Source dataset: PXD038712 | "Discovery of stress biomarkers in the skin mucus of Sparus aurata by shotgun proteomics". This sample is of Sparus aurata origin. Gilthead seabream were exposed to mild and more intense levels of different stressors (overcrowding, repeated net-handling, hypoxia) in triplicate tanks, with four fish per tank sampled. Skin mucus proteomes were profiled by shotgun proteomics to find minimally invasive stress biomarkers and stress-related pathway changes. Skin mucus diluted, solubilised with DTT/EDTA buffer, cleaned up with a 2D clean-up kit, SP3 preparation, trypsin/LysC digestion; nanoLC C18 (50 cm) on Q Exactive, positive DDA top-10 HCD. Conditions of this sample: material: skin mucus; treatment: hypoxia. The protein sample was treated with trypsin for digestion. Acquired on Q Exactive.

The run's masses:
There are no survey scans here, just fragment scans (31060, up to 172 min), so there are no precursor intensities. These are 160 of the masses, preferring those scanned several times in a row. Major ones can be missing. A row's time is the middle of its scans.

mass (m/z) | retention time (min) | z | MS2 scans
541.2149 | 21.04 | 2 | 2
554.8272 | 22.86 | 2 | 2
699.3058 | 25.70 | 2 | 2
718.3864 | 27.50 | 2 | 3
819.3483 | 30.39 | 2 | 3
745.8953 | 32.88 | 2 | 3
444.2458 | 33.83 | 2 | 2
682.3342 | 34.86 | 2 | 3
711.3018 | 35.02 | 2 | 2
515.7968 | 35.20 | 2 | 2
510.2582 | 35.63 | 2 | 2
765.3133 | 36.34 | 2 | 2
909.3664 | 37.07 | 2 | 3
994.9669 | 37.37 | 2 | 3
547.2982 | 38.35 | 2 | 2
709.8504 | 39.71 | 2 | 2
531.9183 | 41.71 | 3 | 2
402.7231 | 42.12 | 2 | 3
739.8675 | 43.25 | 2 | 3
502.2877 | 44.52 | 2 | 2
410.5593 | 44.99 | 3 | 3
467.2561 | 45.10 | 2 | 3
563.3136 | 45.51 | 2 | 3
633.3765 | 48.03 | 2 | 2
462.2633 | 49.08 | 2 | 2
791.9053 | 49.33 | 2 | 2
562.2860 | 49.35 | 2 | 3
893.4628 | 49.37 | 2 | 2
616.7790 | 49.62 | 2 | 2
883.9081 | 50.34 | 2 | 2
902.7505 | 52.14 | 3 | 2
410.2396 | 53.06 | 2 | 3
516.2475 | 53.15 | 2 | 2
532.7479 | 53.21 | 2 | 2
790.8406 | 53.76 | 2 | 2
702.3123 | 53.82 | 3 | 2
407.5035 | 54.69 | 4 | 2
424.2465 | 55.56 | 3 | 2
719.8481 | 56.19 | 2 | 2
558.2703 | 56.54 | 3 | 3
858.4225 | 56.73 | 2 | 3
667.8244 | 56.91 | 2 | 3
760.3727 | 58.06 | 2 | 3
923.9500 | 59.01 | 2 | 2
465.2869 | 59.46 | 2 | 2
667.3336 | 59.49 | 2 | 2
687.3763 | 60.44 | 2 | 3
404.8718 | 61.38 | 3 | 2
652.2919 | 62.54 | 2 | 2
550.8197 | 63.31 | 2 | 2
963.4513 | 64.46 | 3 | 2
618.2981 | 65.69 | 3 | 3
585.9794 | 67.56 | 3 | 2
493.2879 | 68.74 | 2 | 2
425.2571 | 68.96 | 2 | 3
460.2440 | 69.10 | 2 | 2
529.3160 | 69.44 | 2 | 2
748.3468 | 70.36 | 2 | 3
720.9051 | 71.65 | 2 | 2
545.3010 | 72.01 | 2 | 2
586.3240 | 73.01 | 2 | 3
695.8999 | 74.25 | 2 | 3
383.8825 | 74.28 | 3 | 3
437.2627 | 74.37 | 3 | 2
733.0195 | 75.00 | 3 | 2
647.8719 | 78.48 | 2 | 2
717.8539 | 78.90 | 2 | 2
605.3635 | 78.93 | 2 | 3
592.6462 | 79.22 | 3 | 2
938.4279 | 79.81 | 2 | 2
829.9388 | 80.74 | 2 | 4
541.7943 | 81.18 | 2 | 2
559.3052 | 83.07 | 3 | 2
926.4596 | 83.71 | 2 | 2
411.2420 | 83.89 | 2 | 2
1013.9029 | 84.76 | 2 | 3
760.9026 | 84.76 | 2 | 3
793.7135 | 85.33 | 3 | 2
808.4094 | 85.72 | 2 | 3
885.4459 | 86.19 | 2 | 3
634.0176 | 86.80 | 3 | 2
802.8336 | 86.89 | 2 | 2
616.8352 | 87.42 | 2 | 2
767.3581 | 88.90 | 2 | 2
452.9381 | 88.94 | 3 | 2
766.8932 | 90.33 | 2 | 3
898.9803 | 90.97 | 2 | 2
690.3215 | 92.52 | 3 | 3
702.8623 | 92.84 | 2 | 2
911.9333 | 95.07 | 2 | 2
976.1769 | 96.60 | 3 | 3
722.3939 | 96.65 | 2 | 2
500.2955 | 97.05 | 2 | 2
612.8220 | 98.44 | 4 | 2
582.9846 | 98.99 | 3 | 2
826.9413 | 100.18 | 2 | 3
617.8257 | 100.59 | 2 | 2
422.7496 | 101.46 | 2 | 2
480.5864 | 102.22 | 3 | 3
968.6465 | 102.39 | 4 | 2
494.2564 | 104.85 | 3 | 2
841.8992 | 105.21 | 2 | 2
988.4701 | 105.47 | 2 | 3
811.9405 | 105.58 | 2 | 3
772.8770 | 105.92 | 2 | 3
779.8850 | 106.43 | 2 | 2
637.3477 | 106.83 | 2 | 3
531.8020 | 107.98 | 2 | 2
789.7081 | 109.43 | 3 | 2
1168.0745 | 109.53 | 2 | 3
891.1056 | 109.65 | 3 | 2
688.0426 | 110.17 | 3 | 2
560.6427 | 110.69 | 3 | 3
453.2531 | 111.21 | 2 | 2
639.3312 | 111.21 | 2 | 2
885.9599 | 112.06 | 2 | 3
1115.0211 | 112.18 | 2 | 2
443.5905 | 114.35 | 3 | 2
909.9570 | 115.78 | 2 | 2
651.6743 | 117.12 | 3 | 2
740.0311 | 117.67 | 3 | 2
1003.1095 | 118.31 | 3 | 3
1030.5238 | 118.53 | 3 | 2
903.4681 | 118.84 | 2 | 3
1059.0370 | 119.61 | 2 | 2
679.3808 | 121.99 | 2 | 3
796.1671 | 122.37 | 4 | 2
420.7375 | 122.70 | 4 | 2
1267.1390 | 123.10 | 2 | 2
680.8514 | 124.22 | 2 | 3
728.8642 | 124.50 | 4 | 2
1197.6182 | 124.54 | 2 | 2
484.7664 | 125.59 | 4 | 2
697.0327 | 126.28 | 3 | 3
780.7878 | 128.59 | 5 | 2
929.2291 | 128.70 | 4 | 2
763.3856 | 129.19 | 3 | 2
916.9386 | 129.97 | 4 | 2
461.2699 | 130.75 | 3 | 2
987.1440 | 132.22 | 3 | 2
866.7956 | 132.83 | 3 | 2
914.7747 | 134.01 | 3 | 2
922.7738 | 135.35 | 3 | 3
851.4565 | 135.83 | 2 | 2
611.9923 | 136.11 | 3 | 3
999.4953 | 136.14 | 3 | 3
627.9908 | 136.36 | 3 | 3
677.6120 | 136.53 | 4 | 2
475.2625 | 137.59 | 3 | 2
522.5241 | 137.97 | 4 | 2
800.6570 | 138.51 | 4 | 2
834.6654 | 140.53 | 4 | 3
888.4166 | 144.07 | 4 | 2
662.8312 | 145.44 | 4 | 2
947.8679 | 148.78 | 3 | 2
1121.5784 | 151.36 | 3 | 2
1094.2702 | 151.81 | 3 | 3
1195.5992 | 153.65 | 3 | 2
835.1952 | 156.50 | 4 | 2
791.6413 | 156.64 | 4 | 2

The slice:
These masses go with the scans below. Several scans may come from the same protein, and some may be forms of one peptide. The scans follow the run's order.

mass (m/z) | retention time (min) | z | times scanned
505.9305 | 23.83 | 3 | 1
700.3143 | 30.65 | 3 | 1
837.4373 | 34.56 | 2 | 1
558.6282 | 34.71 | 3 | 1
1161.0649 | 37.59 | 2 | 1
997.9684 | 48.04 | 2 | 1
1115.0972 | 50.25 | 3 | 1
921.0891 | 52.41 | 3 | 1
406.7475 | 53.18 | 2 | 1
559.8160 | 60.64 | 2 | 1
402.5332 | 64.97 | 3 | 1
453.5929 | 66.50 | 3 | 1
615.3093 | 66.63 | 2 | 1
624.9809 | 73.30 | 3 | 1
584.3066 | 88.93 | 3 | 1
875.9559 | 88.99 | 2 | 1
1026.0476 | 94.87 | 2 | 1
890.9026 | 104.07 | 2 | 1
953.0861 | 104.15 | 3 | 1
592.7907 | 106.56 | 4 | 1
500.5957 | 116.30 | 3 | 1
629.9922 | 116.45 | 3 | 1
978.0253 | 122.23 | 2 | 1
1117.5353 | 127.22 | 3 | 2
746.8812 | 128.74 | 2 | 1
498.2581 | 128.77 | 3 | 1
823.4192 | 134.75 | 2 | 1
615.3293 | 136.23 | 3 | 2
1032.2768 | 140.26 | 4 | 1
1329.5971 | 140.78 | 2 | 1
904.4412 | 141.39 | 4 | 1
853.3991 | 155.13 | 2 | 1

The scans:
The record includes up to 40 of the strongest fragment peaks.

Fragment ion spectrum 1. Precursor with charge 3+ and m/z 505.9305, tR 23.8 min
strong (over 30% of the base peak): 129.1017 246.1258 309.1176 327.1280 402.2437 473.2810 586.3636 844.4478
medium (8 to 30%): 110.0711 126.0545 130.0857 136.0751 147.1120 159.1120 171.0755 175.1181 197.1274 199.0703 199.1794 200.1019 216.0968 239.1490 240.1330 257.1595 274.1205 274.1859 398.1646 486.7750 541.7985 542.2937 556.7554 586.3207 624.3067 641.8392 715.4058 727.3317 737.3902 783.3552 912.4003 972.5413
Identified fragments:
* 175.1181 = y1
* 199.0703 = b2-H2O
* 200.1019 = internal QA
* 216.0968 = internal SQ
* 257.1595 = y2-NH3
* 274.1859 = y2
* 327.1280 = b3-H2O
* 398.1646 = b4-H2O
* 402.2437 = y3
* 473.2810 = y4
* 486.7750 = y8++
* 541.7985 = y9-H2O++
* 542.2937 = y9-NH3++
* 586.3207 = y10++
* 586.3636 = y5
* 641.8392 = y11-NH3++
* 715.4058 = y6
* 783.3552 = b7-H2O
* 844.4478 = y7
* 912.4003 = b8-H2O
* 972.5413 = y8
Possible peptides:
#1 ESQAQKEELAQVR: near certain

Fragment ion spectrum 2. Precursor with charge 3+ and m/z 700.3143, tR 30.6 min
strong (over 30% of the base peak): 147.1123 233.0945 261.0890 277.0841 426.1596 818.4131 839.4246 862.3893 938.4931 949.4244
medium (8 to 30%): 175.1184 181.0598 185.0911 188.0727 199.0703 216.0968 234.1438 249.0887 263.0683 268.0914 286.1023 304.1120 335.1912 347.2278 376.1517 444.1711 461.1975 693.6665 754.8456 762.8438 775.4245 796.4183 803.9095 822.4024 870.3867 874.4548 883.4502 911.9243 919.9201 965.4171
Identified fragments:
* 147.1123 = y1
* 234.1438 = y2
* 249.0887 = a2
* 277.0841 = b2
* 286.1023 = internal ESS-H2O
* 304.1120 = internal ESS
* 335.1912 = y3
* 376.1517 = b3
* 754.8456 = y15++
* 862.3893 = y17++
* 911.9243 = y18++
* 949.4244 = y9
Possible peptides:
#1 M[Oxidation]EVSQGESSAKPAAEDMTSK: very likely

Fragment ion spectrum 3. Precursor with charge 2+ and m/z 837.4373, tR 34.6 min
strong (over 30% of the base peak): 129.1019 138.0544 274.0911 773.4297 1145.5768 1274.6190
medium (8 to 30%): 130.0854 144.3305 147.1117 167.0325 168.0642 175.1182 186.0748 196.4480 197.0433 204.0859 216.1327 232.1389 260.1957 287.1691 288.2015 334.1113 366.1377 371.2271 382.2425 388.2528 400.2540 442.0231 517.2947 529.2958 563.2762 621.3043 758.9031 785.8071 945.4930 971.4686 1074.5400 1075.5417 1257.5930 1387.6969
Identified fragments:
* 129.1019 = y1-H2O
* 130.0854 = y1-NH3
* 147.1117 = y1
* 260.1957 = y2
* 287.1691 = b3
* 371.2271 = y3-NH3
* 382.2425 = b4-H2O
* 388.2528 = y3
* 400.2540 = b4
* 517.2947 = y4
* 529.2958 = b5
* 945.4930 = y8
* 971.4686 = b9
* 1074.5400 = y9
* 1075.5417 = y9 13C
* 1145.5768 = y10
* 1257.5930 = y11-NH3
* 1274.6190 = y11
* 1387.6969 = y12
Possible peptides:
#1 ASKLEAENQSVEQLK: near certain

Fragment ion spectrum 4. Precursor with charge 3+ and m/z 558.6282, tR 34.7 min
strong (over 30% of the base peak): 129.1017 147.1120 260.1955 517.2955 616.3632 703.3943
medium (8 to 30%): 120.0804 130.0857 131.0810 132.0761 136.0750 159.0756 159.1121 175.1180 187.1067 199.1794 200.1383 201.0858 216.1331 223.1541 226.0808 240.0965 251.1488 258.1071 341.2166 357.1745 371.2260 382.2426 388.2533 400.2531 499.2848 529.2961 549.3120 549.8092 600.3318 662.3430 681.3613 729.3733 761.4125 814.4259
The same neutral mass as scan 3, in a different charge state and at about the same time. The peaks in common include that scan's b4, b5, y1, y2, y3 and y4.
Identified fragments:
* 129.1017 = y1-H2O
* 130.0857 = y1-NH3
* 131.0810 = a2
* 147.1120 = y1
* 159.0756 = b2
* 159.1121 = internal SV-CO
* 187.1067 = internal SV
* 201.0858 = internal EA
* 216.1331 = internal SK
* 240.0965 = internal EQ-H2O
* 258.1071 = internal EQ
* 260.1955 = y2
* 357.1745 = internal VEQ
* 371.2260 = y3-NH3
* 382.2426 = b4-H2O
* 388.2533 = y3
* 400.2531 = b4
* 499.2848 = y4-H2O
* 517.2955 = y4
* 529.2961 = b5
* 600.3318 = b6
* 616.3632 = y5
* 703.3943 = y6
* 729.3733 = b7
* 814.4259 = y7-NH3
Possible peptides:
#1 ASKLEAENQSVEQLK: near certain

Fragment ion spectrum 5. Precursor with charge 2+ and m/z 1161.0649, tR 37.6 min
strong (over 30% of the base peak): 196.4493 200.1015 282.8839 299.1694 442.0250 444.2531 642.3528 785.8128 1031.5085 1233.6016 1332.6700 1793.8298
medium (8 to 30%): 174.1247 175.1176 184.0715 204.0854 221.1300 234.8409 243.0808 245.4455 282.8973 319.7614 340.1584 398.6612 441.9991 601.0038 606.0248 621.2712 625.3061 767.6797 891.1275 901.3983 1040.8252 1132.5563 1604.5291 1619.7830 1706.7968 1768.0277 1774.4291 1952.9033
Identified fragments:
* 175.1176 = y1
* 200.1015 = b2
* 299.1694 = b3
* 444.2531 = y4
* 642.3528 = y6
* 1031.5085 = y10
* 1132.5563 = y11
* 1233.6016 = y12
* 1332.6700 = y13
* 1619.7830 = y16
* 1706.7968 = y17
* 1793.8298 = y18
Possible peptides:
#1 AQVASASSSEAVTTSSNTPTPATR: near certain

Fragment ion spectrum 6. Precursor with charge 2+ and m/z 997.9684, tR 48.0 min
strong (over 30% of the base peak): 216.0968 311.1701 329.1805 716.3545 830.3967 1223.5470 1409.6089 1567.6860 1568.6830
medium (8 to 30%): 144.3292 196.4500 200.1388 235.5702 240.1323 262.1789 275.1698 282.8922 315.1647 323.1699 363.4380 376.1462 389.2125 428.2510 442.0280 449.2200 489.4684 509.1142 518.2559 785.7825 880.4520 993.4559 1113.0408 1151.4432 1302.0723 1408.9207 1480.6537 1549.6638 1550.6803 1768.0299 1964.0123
Identified fragments:
* 216.0968 = internal SQ
* 275.1698 = y3
* 311.1701 = b3-H2O
* 315.1647 = internal SQV
* 329.1805 = b3
* 389.2125 = y4
* 428.2510 = b4
* 518.2559 = y5
* 716.3545 = y7
* 830.3967 = y8
* 993.4559 = y9
* 1223.5470 = y11
* 1409.6089 = y13
* 1480.6537 = y14
* 1549.6638 = y15-H2O
* 1550.6803 = y15-H2O 13C
* 1567.6860 = y15
* 1568.6830 = y15 13C
Possible peptides:
#1 ISQVSAGETEYNPTENAGK: near certain

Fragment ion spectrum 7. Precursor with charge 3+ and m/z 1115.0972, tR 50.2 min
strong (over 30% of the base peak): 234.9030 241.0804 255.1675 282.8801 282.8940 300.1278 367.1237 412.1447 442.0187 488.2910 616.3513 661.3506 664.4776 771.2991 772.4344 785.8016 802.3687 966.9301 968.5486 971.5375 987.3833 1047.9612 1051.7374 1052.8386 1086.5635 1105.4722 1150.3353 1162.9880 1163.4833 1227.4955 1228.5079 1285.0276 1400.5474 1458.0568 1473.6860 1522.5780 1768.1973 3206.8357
Identified fragments:
* 300.1278 = b3
* 412.1447 = b4-NH3
* 488.2910 = y4
* 616.3513 = y5
* 772.4344 = y7
* 971.5375 = y9
* 1047.9612 = y18++
* 1086.5635 = y10
* 1105.4722 = y19++
* 1162.9880 = y20++
* 1163.4833 = y20++ 13C
* 1227.4955 = y21++
* 1285.0276 = y22++
* 1473.6860 = y13
Possible peptides:
#1 GNQEDDDDEDDYAEEEEEEDQAGVQGQKR via the M+1 peak: likely
#2 GN[Deamidated]QEDDDDEDDYAEEEEEEDQAGVQGQKR: long shot
Either deamidation, or the instrument picked a heavier isotope.

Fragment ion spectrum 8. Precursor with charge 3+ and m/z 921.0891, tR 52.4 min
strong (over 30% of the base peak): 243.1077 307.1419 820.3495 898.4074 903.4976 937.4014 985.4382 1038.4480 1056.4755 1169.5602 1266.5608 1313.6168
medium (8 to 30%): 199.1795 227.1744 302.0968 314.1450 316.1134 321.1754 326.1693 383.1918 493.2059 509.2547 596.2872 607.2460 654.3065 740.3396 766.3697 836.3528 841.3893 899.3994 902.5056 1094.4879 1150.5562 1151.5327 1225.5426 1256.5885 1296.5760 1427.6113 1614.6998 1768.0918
Identified fragments:
* 307.1419 = y2
* 316.1134 = b3
* 326.1693 = internal PLD
* 383.1918 = internal GPLD
* 493.2059 = y4
* 607.2460 = y5
* 836.3528 = y7
* 937.4014 = y8
* 1038.4480 = y9
* 1151.5327 = y10
* 1266.5608 = y11
Possible peptides:
#1 EGEENSAKPATNGPLDLTTTQNGEC[Carbamidomethyl]K: very likely
Probable co-eluting peptide: NGAAVMAMTESDGATASQK (2+), giving b3 243.1077, b4 314.1450, y11 1094.4879, y13 1296.5760, y14 1427.6113

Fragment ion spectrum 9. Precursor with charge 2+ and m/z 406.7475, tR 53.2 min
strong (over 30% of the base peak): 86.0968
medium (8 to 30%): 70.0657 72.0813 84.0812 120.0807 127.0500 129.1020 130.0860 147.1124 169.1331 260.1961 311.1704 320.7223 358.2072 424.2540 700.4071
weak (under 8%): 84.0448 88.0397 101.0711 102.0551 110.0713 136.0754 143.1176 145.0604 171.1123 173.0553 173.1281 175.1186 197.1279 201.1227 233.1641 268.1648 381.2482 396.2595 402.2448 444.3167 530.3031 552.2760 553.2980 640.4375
Identified fragments:
* 70.0657 = imm(P)
* 72.0813 = imm(V)
* 84.0812 = imm(K-NH3)
* 86.0968 = imm(L/I)
* 88.0397 = imm(D)
* 129.1020 = y1-H2O
* 130.0860 = y1-NH3
* 143.1176 = internal VA-CO
* 145.0604 = a2
* 147.1124 = y1
* 169.1331 = internal PV-CO
* 171.1123 = internal VA
* 173.0553 = b2
* 197.1279 = internal PV
* 260.1961 = y2
* 268.1648 = internal PVA
* 320.7223 = y6++
* 381.2482 = internal PVAI
* 444.3167 = y4
* 553.2980 = b6
* 640.4375 = y6
Possible peptides:
#1 GDPVAILK: toss-up

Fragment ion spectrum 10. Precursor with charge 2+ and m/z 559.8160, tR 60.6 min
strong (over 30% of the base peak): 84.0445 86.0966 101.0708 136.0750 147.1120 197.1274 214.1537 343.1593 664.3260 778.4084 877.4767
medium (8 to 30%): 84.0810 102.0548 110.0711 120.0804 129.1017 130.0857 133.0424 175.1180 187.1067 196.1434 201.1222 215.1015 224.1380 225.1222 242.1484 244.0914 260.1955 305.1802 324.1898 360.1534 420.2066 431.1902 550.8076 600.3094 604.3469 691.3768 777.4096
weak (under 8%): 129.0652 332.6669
Identified fragments:
* 84.0445 = imm(Q-NH3)
* 84.0810 = imm(K-NH3)
* 86.0966 = imm(L/I)
* 101.0708 = a1
* 129.1017 = y1-H2O
* 130.0857 = y1-NH3
* 133.0424 = imm(C(cam))
* 147.1120 = y1
* 187.1067 = internal VS
* 214.1537 = a2
* 224.1380 = b2-H2O
* 225.1222 = b2-NH3
* 242.1484 = b2
* 260.1955 = y2
* 324.1898 = b3-NH3
* 550.8076 = precursor-H2O++
* 604.3469 = y5
* 691.3768 = y6
* 778.4084 = y7
* 877.4767 = y8
Possible peptides:
#1 QLVSSAC[Carbamidomethyl]LIK: near certain
Probable co-eluting peptide: VDQIPFDASK (2+), giving b2 215.1015, y3 305.1802, b3 343.1593, y4 420.2066, y6 664.3260, y7 777.4096

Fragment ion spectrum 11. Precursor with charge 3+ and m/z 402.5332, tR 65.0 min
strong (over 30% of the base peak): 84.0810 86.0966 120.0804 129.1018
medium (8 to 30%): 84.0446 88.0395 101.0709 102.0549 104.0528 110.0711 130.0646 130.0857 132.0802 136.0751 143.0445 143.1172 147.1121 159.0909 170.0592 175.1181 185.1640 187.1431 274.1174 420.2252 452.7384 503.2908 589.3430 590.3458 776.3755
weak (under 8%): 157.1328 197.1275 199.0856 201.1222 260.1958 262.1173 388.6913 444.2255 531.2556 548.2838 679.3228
Identified fragments:
* 84.0446 = imm(Q-NH3)
* 84.0810 = imm(K-NH3)
* 86.0966 = imm(L/I)
* 88.0395 = a1
* 101.0709 = imm(Q)
* 104.0528 = imm(M)
* 129.1018 = y1-H2O
* 130.0857 = y1-NH3
* 147.1121 = y1
* 159.0909 = imm(W)
* 260.1958 = y2
* 274.1174 = a2
* 388.6913 = y6++
* 420.2252 = y3
* 444.2255 = y7-NH3++
* 452.7384 = y7++
* 531.2556 = y4-NH3
* 548.2838 = y4
* 679.3228 = y5
* 776.3755 = y6
Possible peptides:
#1 DWKPMQC[Carbamidomethyl]LK: near certain

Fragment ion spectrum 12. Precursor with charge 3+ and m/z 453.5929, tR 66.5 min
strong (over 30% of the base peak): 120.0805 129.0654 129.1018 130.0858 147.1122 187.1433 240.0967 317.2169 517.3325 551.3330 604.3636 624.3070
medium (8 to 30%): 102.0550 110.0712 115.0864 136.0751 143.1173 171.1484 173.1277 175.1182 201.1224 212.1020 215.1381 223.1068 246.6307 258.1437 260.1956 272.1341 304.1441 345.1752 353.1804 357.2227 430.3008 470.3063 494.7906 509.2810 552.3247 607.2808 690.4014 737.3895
Identified fragments:
* 102.0550 = a1
* 129.1018 = y1-H2O
* 130.0858 = y1-NH3
* 147.1122 = y1
* 173.1277 = internal IS-CO
* 201.1224 = internal IS
* 240.0967 = b2-H2O
* 258.1437 = internal SIG
* 260.1956 = y2
* 272.1341 = internal RD
* 317.2169 = y3
* 345.1752 = internal SSIG
* 353.1804 = b3-H2O
* 430.3008 = y4
* 494.7906 = y9++
* 509.2810 = b4-H2O
* 517.3325 = y5
* 551.3330 = y10++
* 604.3636 = y6
* 624.3070 = b5-H2O
* 737.3895 = b6-H2O
Possible peptides:
#1 EQLRDISSIGLK: near certain

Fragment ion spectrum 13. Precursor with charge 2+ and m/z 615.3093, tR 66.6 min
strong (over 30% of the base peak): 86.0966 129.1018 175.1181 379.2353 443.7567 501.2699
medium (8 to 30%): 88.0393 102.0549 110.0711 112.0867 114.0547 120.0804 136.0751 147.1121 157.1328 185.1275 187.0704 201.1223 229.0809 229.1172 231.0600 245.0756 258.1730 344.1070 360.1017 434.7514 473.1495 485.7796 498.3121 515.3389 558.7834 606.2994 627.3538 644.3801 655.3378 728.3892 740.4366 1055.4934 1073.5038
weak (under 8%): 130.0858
Identified fragments:
* 86.0966 = imm(L/I)
* 88.0393 = imm(D)
* 102.0549 = imm(E)
* 112.0867 = imm(R-NH3)
* 114.0547 = b1
* 157.1328 = internal AI-CO
* 175.1181 = y1
* 185.1275 = internal AI
* 229.0809 = b2
* 231.0600 = internal DD
* 245.0756 = internal DE
* 344.1070 = b3
* 360.1017 = internal DDE
* 379.2353 = y6++
* 434.7514 = y7-H2O++
* 443.7567 = y7++
* 473.1495 = b4
* 498.3121 = y4-NH3
* 501.2699 = y8++
* 515.3389 = y4
* 558.7834 = y9++
* 606.2994 = precursor-H2O++
* 627.3538 = y5-NH3
* 644.3801 = y5
* 740.4366 = y6-NH3
* 1055.4934 = b9
Possible peptides:
#1 [Acetyl]-ADDELEAIRR: near certain

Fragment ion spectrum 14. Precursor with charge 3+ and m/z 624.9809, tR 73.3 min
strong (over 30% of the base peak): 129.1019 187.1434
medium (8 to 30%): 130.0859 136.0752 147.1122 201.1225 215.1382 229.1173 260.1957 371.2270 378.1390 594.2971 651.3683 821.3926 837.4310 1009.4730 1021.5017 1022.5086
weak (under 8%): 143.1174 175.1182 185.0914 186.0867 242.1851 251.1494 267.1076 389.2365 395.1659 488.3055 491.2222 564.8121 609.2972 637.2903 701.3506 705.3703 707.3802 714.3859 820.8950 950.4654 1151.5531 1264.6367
Identified fragments:
* 129.1019 = y1-H2O
* 130.0859 = y1-NH3
* 136.0752 = imm(Y)
* 147.1122 = y1
* 186.0867 = internal GQ
* 187.1434 = a2
* 201.1225 = internal VE-CO
* 215.1382 = b2
* 229.1173 = internal VE
* 242.1851 = y2-H2O
* 251.1494 = internal HL
* 260.1957 = y2
* 267.1076 = internal EH
* 371.2270 = y3-H2O
* 389.2365 = y3
* 395.1659 = internal QEH
* 488.3055 = y4
* 609.2972 = b5
* 651.3683 = y5
* 701.3506 = y12++
* 820.8950 = y14-H2O++
* 821.3926 = y14-NH3++
* 837.4310 = y7
* 1022.5086 = y9
* 1151.5531 = y10
* 1264.6367 = y11
Possible peptides:
#1 TLQEHLEGQGEYVELK: near certain

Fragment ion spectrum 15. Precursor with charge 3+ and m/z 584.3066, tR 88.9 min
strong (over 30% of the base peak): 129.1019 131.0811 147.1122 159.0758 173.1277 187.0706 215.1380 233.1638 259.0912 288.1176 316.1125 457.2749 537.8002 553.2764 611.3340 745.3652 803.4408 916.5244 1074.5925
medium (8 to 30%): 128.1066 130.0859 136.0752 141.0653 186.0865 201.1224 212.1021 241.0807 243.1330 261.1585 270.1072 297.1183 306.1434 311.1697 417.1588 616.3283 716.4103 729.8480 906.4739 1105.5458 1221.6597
Identified fragments:
* 129.1019 = y1-H2O
* 130.0859 = y1-NH3
* 131.0811 = a2
* 141.0653 = b2-H2O
* 147.1122 = y1
* 159.0758 = b2
* 173.1277 = internal IS-CO
* 187.0706 = internal GE
* 201.1224 = internal IS
* 212.1021 = internal PN
* 215.1380 = internal TI
* 233.1638 = internal IF-CO
* 241.0807 = internal EE-H2O
* 243.1330 = internal EI
* 259.0912 = internal EE
* 261.1585 = internal IF
* 270.1072 = b3-H2O
* 288.1176 = b3
* 306.1434 = internal FGT
* 311.1697 = internal PNV
* 316.1125 = internal GEE
* 417.1588 = b4
* 457.2749 = y4
* 537.8002 = y10++
* 611.3340 = y11++
* 716.4103 = y6
* 803.4408 = y7
* 916.5244 = y8
* 1074.5925 = y10
* 1221.6597 = y11
Possible peptides:
#1 TGEEIFGTISMKPNVK: near certain

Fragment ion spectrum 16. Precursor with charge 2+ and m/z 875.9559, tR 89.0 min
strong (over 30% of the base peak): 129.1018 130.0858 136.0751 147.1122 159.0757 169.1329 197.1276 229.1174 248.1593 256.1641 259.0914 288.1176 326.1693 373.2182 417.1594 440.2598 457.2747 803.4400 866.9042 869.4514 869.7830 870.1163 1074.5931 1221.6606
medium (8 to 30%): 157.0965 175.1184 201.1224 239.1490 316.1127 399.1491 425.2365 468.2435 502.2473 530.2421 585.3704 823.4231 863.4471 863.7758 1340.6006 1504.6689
The same neutral mass as scan 15, in a different charge state and at about the same time. Recurring here: that scan's b2, b3, b4, y1, y4, y7, y10 and y11.
Identified fragments:
* 129.1018 = y1-H2O
* 130.0858 = y1-NH3
* 147.1122 = y1
* 159.0757 = b2
* 201.1224 = internal IS
* 259.0914 = internal EE
* 288.1176 = b3
* 316.1127 = internal GEE
* 399.1491 = b4-H2O
* 417.1594 = b4
* 457.2747 = y4
* 502.2473 = a5
* 530.2421 = b5
* 585.3704 = y5
* 803.4400 = y7
* 1074.5931 = y10
* 1221.6606 = y11
Possible peptides:
#1 TGEEIFGTISMKPNVK: near certain

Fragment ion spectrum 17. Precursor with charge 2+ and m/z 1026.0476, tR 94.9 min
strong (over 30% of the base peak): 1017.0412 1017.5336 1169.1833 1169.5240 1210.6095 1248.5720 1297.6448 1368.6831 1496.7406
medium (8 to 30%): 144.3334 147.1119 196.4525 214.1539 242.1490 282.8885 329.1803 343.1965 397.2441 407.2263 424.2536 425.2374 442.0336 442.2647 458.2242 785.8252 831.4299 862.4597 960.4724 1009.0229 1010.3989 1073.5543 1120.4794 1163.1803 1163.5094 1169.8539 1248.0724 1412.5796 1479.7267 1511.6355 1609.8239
Identified fragments:
* 214.1539 = a2
* 242.1490 = b2
* 329.1803 = b3
* 424.2536 = b4-H2O
* 425.2374 = b4-NH3
* 442.2647 = b4
* 831.4299 = y7
* 960.4724 = y8
* 1017.0412 = precursor-H2O++
* 1017.5336 = precursor-NH3++
* 1073.5543 = y9
* 1210.6095 = y10
* 1297.6448 = y11
* 1368.6831 = y12
* 1479.7267 = y13-NH3
* 1496.7406 = y13
* 1609.8239 = y14
Possible peptides:
#1 QLSLLQASHLESEQALQR: near certain

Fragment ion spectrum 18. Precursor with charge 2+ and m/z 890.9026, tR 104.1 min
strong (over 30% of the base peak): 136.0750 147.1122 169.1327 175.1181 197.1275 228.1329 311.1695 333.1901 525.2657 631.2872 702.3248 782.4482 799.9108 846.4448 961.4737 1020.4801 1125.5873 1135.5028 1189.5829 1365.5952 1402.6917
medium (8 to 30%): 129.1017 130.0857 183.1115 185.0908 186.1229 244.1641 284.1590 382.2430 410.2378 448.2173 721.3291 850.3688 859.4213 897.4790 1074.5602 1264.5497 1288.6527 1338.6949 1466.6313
Identified fragments:
* 129.1017 = y1-H2O
* 130.0857 = y1-NH3
* 147.1122 = y1
* 228.1329 = b3
* 333.1901 = y2
* 448.2173 = y3
* 721.3291 = y5
* 850.3688 = y6
* 1020.4801 = y8
* 1135.5028 = y9
* 1264.5497 = y10
* 1365.5952 = y11
* 1466.6313 = y12
Possible peptides:
#1 GAVSTTEDGLEC[Carbamidomethyl]LDWK: near certain

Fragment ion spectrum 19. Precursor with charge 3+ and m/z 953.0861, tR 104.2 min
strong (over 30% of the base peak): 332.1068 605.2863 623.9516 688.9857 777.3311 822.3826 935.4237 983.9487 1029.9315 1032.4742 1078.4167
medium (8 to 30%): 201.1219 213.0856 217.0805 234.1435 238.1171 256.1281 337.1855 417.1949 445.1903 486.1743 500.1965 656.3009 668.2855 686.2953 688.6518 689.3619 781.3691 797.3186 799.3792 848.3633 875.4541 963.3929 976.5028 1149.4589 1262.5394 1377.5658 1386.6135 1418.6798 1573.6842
Identified fragments:
* 217.0805 = b2
* 234.1435 = y2
* 238.1171 = internal PAS-H2O
* 256.1281 = internal PAS
* 332.1068 = b3
* 417.1949 = a4
* 445.1903 = b4
* 486.1743 = internal PNC[Carbamidomethyl]N
* 605.2863 = y6
* 777.3311 = y8
* 781.3691 = b8-H2O
* 799.3792 = b8
* 848.3633 = y9
* 963.3929 = y10
* 1029.9315 = y20++
* 1078.4167 = y11
* 1149.4589 = y12
* 1262.5394 = y13
* 1377.5658 = y14
* 1573.6842 = y16
Possible peptides:
#1 TDDIPASVPNC[Carbamidomethyl]NPVDLADDAGDGAQDSK: near certain

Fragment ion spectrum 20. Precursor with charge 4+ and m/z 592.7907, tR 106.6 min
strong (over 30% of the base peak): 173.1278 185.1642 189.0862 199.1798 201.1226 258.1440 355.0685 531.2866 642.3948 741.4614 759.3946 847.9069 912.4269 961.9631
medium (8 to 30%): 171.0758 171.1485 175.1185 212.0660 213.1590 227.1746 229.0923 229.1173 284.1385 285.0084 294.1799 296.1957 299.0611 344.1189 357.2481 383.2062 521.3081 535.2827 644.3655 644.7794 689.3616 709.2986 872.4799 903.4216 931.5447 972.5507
Identified fragments:
* 171.0758 = b2-H2O
* 189.0862 = b2
* 258.1440 = internal SGL
* 294.1799 = y2
* 521.3081 = y4
* 689.3616 = y11++
* 847.9069 = y14++
* 903.4216 = y15-H2O++
* 912.4269 = y15++
* 961.9631 = y16++
Possible peptides:
#1 TSSGLVESDDTSRDFHINLFK: very likely
Probable co-eluting peptide: ISLLDIPSATR (2+), giving y1 175.1185, b2 201.1226, y5 531.2866, y6 644.3655, y7 759.3946, y8 872.4799

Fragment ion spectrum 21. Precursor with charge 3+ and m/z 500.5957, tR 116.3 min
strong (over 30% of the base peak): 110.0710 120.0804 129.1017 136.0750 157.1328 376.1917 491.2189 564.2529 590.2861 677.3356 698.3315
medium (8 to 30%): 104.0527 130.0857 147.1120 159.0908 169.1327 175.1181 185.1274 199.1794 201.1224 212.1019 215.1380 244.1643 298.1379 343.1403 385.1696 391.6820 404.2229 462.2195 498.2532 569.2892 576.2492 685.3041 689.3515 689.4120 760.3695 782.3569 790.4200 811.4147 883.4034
Identified fragments:
* 175.1181 = y1
* 298.1379 = internal PAE
* 376.1917 = y3
* 385.1696 = b4
* 491.2189 = y4
* 498.2532 = b5
* 569.2892 = b6
* 590.2861 = y5
* 689.3515 = y6
* 698.3315 = b7
* 811.4147 = b8
Possible peptides:
#1 SPAEIAELVVDNSR: near certain
Probable co-eluting peptide: ALSDHHVYLEGTLLKPNMVTPGHSC[Carbamidomethyl]PK (6+), giving y1 147.1120, b2 185.1274, y2 244.1643, y6 685.3041, b7 760.3695, y7 782.3569, y8 883.4034

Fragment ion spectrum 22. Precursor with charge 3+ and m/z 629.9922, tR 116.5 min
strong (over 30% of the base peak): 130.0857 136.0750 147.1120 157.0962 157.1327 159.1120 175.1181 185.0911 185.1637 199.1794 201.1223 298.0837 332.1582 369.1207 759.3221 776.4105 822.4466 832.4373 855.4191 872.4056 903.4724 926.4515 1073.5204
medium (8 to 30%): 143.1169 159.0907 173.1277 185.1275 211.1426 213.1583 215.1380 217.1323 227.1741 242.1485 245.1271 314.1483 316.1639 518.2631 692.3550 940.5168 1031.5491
Identified fragments:
* 130.0857 = y1-NH3
* 147.1120 = y1
* 759.3221 = b7
* 832.4373 = y7
* 872.4056 = b8
* 903.4724 = y8
Possible peptides:
#1 NKSEDANLIASLQDELK: very likely

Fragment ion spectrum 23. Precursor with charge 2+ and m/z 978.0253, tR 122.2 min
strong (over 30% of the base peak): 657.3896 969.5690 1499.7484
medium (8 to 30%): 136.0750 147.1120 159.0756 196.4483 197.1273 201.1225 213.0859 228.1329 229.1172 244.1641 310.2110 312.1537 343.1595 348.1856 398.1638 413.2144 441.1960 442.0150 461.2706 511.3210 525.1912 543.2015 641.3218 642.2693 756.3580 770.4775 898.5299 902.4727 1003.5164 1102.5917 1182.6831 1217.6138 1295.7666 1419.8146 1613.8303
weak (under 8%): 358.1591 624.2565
Identified fragments:
* 147.1120 = y1
* 159.0756 = b2
* 197.1273 = internal PV
* 201.1225 = internal TV
* 228.1329 = internal LN
* 310.2110 = internal IPV
* 348.1856 = y3
* 413.2144 = internal NVAQ
* 461.2706 = y4
* 543.2015 = b6-H2O
* 642.2693 = b7-H2O
* 657.3896 = y6
* 770.4775 = y7
* 898.5299 = y8
* 969.5690 = y9
* 1182.6831 = y11
* 1295.7666 = y12
Possible peptides:
#1 GTGDETVLNVAQIPVISNK: near certain

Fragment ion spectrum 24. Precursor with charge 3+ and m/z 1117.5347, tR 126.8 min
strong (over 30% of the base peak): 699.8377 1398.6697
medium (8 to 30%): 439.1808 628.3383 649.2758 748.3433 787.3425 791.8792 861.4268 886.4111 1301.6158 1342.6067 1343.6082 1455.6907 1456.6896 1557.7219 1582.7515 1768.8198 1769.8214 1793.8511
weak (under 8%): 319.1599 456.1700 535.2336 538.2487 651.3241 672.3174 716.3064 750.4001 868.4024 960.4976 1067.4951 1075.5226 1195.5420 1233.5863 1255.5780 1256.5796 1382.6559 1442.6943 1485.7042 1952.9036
Identified fragments:
* 319.1599 = y3
* 439.1808 = internal PPED
* 456.1700 = b5-H2O
* 535.2336 = y5
* 538.2487 = internal PPEDV
* 649.2758 = y6
* 699.8377 = y13++
* 716.3064 = b7
* 748.3433 = y7
* 787.3425 = b8
* 791.8792 = y15++
* 861.4268 = y8
* 868.4024 = b9-H2O
* 886.4111 = b9
* 960.4976 = y9
* 1075.5226 = y10
* 1301.6158 = y12
* 1382.6559 = y26++
* 1398.6697 = y13
* 1442.6943 = b14
* 1485.7042 = y14
* 1557.7219 = b15
* 1582.7515 = y15
* 1768.8198 = b17
* 1769.8214 = b17 13C
* 1793.8511 = y17
* 1952.9036 = b19
Possible peptides:
#1 ATGDELEAVAEKIDDPNPSPPEDVIVNSEDGK: near certain

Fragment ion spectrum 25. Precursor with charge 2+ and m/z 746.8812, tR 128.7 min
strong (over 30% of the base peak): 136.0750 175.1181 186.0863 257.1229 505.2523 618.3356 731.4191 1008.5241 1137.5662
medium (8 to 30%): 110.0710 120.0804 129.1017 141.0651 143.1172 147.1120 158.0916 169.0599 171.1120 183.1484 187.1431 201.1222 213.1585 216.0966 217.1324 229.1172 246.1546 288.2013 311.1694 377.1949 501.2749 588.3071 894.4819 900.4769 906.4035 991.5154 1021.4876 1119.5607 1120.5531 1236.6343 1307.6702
Identified fragments:
* 136.0750 = imm(Y)
* 143.1172 = internal AV-CO
* 158.0916 = a2
* 169.0599 = b2-NH3
* 171.1120 = internal AV
* 175.1181 = y1
* 186.0863 = b2
* 201.1222 = internal VE-CO
* 229.1172 = internal VE
* 246.1546 = y2
* 257.1229 = b3
* 377.1949 = y3
* 505.2523 = y4
* 618.3356 = y5
* 731.4191 = y6
* 894.4819 = y7
* 1008.5241 = y8
* 1119.5607 = y9-H2O
* 1137.5662 = y9
* 1236.6343 = y10
* 1307.6702 = y11
Possible peptides:
#1 ANAVENYLIQMAR: near certain

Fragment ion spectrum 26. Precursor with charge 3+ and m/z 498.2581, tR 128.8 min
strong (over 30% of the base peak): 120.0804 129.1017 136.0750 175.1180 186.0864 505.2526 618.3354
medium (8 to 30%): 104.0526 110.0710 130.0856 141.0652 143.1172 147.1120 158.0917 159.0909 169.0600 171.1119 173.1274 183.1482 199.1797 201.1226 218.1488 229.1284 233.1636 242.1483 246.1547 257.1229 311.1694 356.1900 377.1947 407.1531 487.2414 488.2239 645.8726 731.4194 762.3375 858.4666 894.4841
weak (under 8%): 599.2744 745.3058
Same neutral mass as scan 25, at another charge and at about the same time. Recurring here: that scan's b3, y1, y2, y3, y4, y5, y6 and y7.
Identified fragments:
* 104.0526 = imm(M)
* 136.0750 = imm(Y)
* 143.1172 = internal AV-CO
* 158.0917 = a2
* 169.0600 = b2-NH3
* 171.1119 = internal AV
* 175.1180 = y1
* 186.0864 = b2
* 229.1284 = a3
* 242.1483 = internal IQ
* 246.1547 = y2
* 257.1229 = b3
* 356.1900 = b4
* 377.1947 = y3
* 407.1531 = internal ENY
* 487.2414 = y4-H2O
* 488.2239 = y4-NH3
* 505.2526 = y4
* 599.2744 = b6
* 618.3354 = y5
* 731.4194 = y6
* 745.3058 = b7-NH3
* 762.3375 = b7
* 894.4841 = y7
Possible peptides:
#1 ANAVENYLIQMAR: near certain

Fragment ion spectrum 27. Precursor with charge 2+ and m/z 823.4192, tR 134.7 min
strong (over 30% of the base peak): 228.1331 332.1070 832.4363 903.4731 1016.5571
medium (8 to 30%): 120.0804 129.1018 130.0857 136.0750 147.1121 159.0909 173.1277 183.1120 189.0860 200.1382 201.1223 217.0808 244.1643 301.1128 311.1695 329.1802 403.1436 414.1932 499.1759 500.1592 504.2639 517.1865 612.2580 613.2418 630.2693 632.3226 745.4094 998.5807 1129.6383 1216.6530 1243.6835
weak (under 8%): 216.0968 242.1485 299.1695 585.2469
Relative to scan 22, this peptide measures about 242.13 Da lighter. Shared peaks include that scan's y1, y7 and y8. Moved by the same mass: that scan's b7 to 517.1865 (b5 here), b8 to 630.2693 (b6 here).
Identified fragments:
* 129.1018 = y1-H2O
* 130.0857 = y1-NH3
* 147.1121 = y1
* 173.1277 = internal SL-CO
* 183.1120 = internal SL-H2O
* 189.0860 = a2
* 200.1382 = internal NL-CO
* 201.1223 = internal SL
* 217.0808 = b2
* 228.1331 = internal NL
* 242.1485 = internal LQ
* 299.1695 = internal ANL
* 301.1128 = internal DAN
* 311.1695 = internal SLQ-H2O
* 329.1802 = internal SLQ
* 332.1070 = b3
* 403.1436 = b4
* 414.1932 = internal DANL
* 499.1759 = b5-H2O
* 500.1592 = b5-NH3
* 504.2639 = y4
* 517.1865 = b5
* 612.2580 = b6-H2O
* 613.2418 = b6-NH3
* 630.2693 = b6
* 632.3226 = y5
* 745.4094 = y6
* 832.4363 = y7
* 903.4731 = y8
* 1016.5571 = y9
* 1129.6383 = y10
* 1243.6835 = y11
Possible peptides:
#1 SEDANLIASLQDELK: near certain

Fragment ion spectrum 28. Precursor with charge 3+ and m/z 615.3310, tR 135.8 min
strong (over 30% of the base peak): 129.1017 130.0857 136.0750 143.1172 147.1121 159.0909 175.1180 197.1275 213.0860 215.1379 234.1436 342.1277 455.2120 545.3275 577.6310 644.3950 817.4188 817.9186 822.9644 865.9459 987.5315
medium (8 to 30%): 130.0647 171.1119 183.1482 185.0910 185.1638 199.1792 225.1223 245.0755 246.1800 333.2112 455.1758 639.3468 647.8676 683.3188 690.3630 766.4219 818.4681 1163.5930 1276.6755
Identified fragments:
* 129.1017 = y1-H2O
* 130.0857 = y1-NH3
* 147.1121 = y1
* 183.1482 = a2
* 234.1436 = y2
* 333.2112 = y3
* 342.1277 = internal PDE
* 455.2120 = b4
* 577.6310 = y15+++
* 683.3188 = internal PDEIID
* 690.3630 = y6
* 817.4188 = y14++
* 817.9186 = y14++ 13C
* 865.9459 = y15++
* 1163.5930 = y10
* 1276.6755 = y11
Possible peptides:
#1 IPDEIIDMVKEEVVSK: near certain

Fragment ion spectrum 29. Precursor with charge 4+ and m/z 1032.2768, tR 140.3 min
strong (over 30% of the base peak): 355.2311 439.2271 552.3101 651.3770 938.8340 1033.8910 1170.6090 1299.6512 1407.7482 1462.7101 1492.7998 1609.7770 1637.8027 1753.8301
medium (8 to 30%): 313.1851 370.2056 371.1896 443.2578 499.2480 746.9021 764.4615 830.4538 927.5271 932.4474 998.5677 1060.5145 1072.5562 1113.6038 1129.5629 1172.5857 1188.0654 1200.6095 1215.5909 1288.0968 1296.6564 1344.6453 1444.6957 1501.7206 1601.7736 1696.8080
Identified fragments:
* 355.2311 = b3
* 830.4538 = y7
* 1072.5562 = y10
* 1129.5629 = y31+++
* 1188.0654 = y21++
* 1200.6095 = y11
* 1288.0968 = y23++
* 1344.6453 = y24++
* 1444.6957 = y26++
* 1501.7206 = y27++
* 1601.7736 = y29++
Possible peptides:
#1 IQLEQQLASINSLLEASQTKKEEDNDQGNAAELEQLK: very likely

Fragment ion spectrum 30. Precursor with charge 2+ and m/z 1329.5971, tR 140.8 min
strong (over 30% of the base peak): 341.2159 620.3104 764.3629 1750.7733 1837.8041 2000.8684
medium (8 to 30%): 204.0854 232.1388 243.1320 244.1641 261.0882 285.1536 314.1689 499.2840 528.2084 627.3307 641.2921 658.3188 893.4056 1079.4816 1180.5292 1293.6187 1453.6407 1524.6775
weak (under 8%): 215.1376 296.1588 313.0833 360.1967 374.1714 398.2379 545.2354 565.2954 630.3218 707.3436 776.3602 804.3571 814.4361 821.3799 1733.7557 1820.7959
Identified fragments:
* 215.1376 = internal LT
* 232.1388 = y2
* 243.1320 = internal EL
* 261.0882 = b2
* 285.1536 = internal LGN
* 360.1967 = y3
* 374.1714 = b3
* 398.2379 = internal LGNL
* 528.2084 = b5-NH3
* 545.2354 = b5
* 620.3104 = y5
* 630.3218 = a6
* 641.2921 = b6-NH3
* 658.3188 = b6
* 707.3436 = y6
* 764.3629 = y7
* 804.3571 = b7-NH3
* 821.3799 = b7
* 893.4056 = y8
* 1079.4816 = y9
* 1180.5292 = y10
* 1293.6187 = y11
* 1453.6407 = y12
* 1524.6775 = y13
* 1733.7557 = y15-NH3
* 1750.7733 = y15
* 1837.8041 = y16
* 2000.8684 = y17
Possible peptides:
#1 MELGNLYSPEAC[Carbamidomethyl]LTWEGSPYQGR: near certain

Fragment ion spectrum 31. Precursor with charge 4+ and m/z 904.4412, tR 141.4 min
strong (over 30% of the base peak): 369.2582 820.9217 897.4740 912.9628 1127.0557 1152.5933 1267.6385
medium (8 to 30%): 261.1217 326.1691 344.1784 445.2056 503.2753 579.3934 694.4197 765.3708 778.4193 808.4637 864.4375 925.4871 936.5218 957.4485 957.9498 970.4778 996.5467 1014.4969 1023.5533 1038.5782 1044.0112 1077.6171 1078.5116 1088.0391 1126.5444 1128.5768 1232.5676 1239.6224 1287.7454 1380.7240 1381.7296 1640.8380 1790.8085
Identified fragments:
* 261.1217 = internal PY
* 326.1691 = internal PLD
* 369.2582 = b3
* 445.2056 = internal PSPY
* 503.2753 = b9-H2O++
* 579.3934 = b5
* 694.4197 = b6
* 778.4193 = y6
* 808.4637 = b7
* 820.9217 = y13++
* 864.4375 = y14++
* 912.9628 = y15++
* 925.4871 = y7
* 936.5218 = b8
* 970.4778 = y16++
* 1023.5533 = b9
* 1038.5782 = y8
* 1044.0112 = y17++
* 1078.5116 = y18-H2O++
* 1152.5933 = b10
* 1239.6224 = b11
* 1267.6385 = y10
* 1380.7240 = y11
* 1381.7296 = y11 13C
* 1640.8380 = y13
* 1790.8085 = b16
Possible peptides:
#1 VIRPLDNQSESSDSFDPSPYINDLFTC[Carbamidomethyl]TIKR: near certain

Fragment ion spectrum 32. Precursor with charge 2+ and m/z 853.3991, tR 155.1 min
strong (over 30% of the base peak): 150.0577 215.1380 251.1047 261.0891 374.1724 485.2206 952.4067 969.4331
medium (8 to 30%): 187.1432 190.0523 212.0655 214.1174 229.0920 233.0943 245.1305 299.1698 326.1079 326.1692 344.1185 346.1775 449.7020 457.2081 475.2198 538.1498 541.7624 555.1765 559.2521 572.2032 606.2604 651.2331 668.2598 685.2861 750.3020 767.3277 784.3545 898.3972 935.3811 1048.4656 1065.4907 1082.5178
Identified fragments:
* 150.0577 = y1
* 187.1432 = internal LT-CO
* 212.0655 = b2-NH3
* 214.1174 = internal VN
* 215.1380 = internal LT
* 229.0920 = b2
* 233.0943 = y2-H2O
* 245.1305 = internal IM
* 251.1047 = y2
* 261.0891 = internal ME
* 299.1698 = internal NAI
* 326.1079 = b3-NH3
* 344.1185 = internal NND
* 346.1775 = y3-H2O
* 374.1724 = internal IME
* 475.2198 = y4-H2O
* 555.1765 = b5-NH3
* 572.2032 = b5
* 606.2604 = y5-H2O
* 668.2598 = b6-NH3
* 685.2861 = b6
* 767.3277 = b7-NH3
* 784.3545 = b7
* 898.3972 = b8
* 952.4067 = b9-NH3
* 969.4331 = b9
* 1065.4907 = b10-NH3
* 1082.5178 = b10
Possible peptides:
#1 NNNNDIVNAIMELTM: near certain

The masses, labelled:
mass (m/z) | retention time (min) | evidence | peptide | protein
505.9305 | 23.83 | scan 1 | ESQAQKEELAQVR | RRBP1
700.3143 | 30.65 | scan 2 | M[Oxidation]EVSQGESSAKPAAEDMTSK | PRMT1
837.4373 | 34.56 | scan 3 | ASKLEAENQSVEQLK | RRBP1
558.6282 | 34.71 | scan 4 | ASKLEAENQSVEQLK | RRBP1
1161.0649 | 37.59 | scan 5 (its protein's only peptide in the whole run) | AQVASASSSEAVTTSSNTPTPATR | TPR (rests on one peptide)
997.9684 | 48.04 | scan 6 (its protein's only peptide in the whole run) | ISQVSAGETEYNPTENAGK | NBEAL2 (rests on one peptide)
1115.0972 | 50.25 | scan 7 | GNQEDDDDEDDYAEEEEEEDQAGVQGQKR via the M+1 peak (uncertain) | ANP32E
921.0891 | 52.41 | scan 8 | EGEENSAKPATNGPLDLTTTQNGEC[Carbamidomethyl]K | CLUH
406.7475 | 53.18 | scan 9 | GDPVAILK (only a guess) | RRBP1, if the peptide is right
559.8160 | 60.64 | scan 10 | QLVSSAC[Carbamidomethyl]LIK | PRMT1
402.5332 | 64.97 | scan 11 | DWKPMQC[Carbamidomethyl]LK | CLUH
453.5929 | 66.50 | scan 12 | EQLRDISSIGLK | CAND1
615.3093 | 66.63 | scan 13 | [Acetyl]-ADDELEAIRR | PDCD5
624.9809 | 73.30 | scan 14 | TLQEHLEGQGEYVELK | RRBP1
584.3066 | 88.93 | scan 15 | TGEEIFGTISMKPNVK | PRMT1
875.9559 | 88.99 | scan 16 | TGEEIFGTISMKPNVK | PRMT1
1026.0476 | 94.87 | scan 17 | QLSLLQASHLESEQALQR | RRBP1
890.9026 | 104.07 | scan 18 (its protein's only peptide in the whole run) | GAVSTTEDGLEC[Carbamidomethyl]LDWK | trypsin (A0A671WWD0) (rests on one peptide)
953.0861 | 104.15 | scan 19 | TDDIPASVPNC[Carbamidomethyl]NPVDLADDAGDGAQDSK | CLUH
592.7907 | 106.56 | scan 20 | TSSGLVESDDTSRDFHINLFK | C3/C5 convertase (A0A671VIF6)
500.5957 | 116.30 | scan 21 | SPAEIAELVVDNSR | ANP32E
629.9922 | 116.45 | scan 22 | NKSEDANLIASLQDELK | RRBP1
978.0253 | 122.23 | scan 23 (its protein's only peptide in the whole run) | GTGDETVLNVAQIPVISNK | MST1 (rests on one peptide)
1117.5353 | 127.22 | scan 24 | ATGDELEAVAEKIDDPNPSPPEDVIVNSEDGK | ptges3b
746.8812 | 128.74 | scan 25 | ANAVENYLIQMAR | PDCD5
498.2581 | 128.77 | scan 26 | ANAVENYLIQMAR | PDCD5
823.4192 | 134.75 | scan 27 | SEDANLIASLQDELK | RRBP1
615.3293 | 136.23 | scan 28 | IPDEIIDMVKEEVVSK | LSM4
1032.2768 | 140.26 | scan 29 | IQLEQQLASINSLLEASQTKKEEDNDQGNAAELEQLK | RRBP1
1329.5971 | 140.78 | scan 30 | MELGNLYSPEAC[Carbamidomethyl]LTWEGSPYQGR | NTF2-related export protein (A0A671U1T9)
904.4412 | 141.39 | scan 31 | VIRPLDNQSESSDSFDPSPYINDLFTC[Carbamidomethyl]TIKR | CAND1
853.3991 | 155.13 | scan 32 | NNNNDIVNAIMELTM | ptges3b

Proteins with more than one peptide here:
- Scans 1, 3, 4, 14, 17, 22, 27 and 29: 7 peptides of Ribosome binding protein 1a (RRBP1, A0A671YV38). These scans cover residues 530-547, 609-645, 683-699, 878-892, 935-947 and 1072-1087 of its 1092 residues. Scan 9 may belong here too.
- Scans 2, 10, 15 and 16: 3 peptides of type I protein arginine methyltransferase (PRMT1, A0A671YIK0). These scans cover residues 8-27, 221-230 and 304-319 of its 348 residues.
- Scans 7 and 21: 2 peptides of Acidic leucine-rich nuclear phosphoprotein 32 family member (ANP32E, A0A671UMS9). These scans cover residues 15-28 and 204-232 of its 250 residues.
- Scans 8, 11 and 19: 3 peptides of Clustered mitochondria protein homolog (CLUH, A0A671XM97). These scans cover residues 5-32, 256-264 and 743-768 of its 1401 residues.
- Scans 12 and 31: 2 peptides of Cullin-associated and neddylation-dissociated 1 (CAND1, A0A671W972). These scans cover residues 112-123 and 561-591 of its 1246 residues.
- Scans 13, 25 and 26: 2 peptides of Programmed cell death protein 5 (PDCD5, A0A671UWB4). These scans cover residues 2-11 and 68-80 of its 126 residues.
- Scans 24 and 32: 2 peptides of Nascent polypeptide associated complex subunit alpha (ptges3b, A0A671VWV0). These scans cover residues 204-235 and 485-499 of its 499 residues.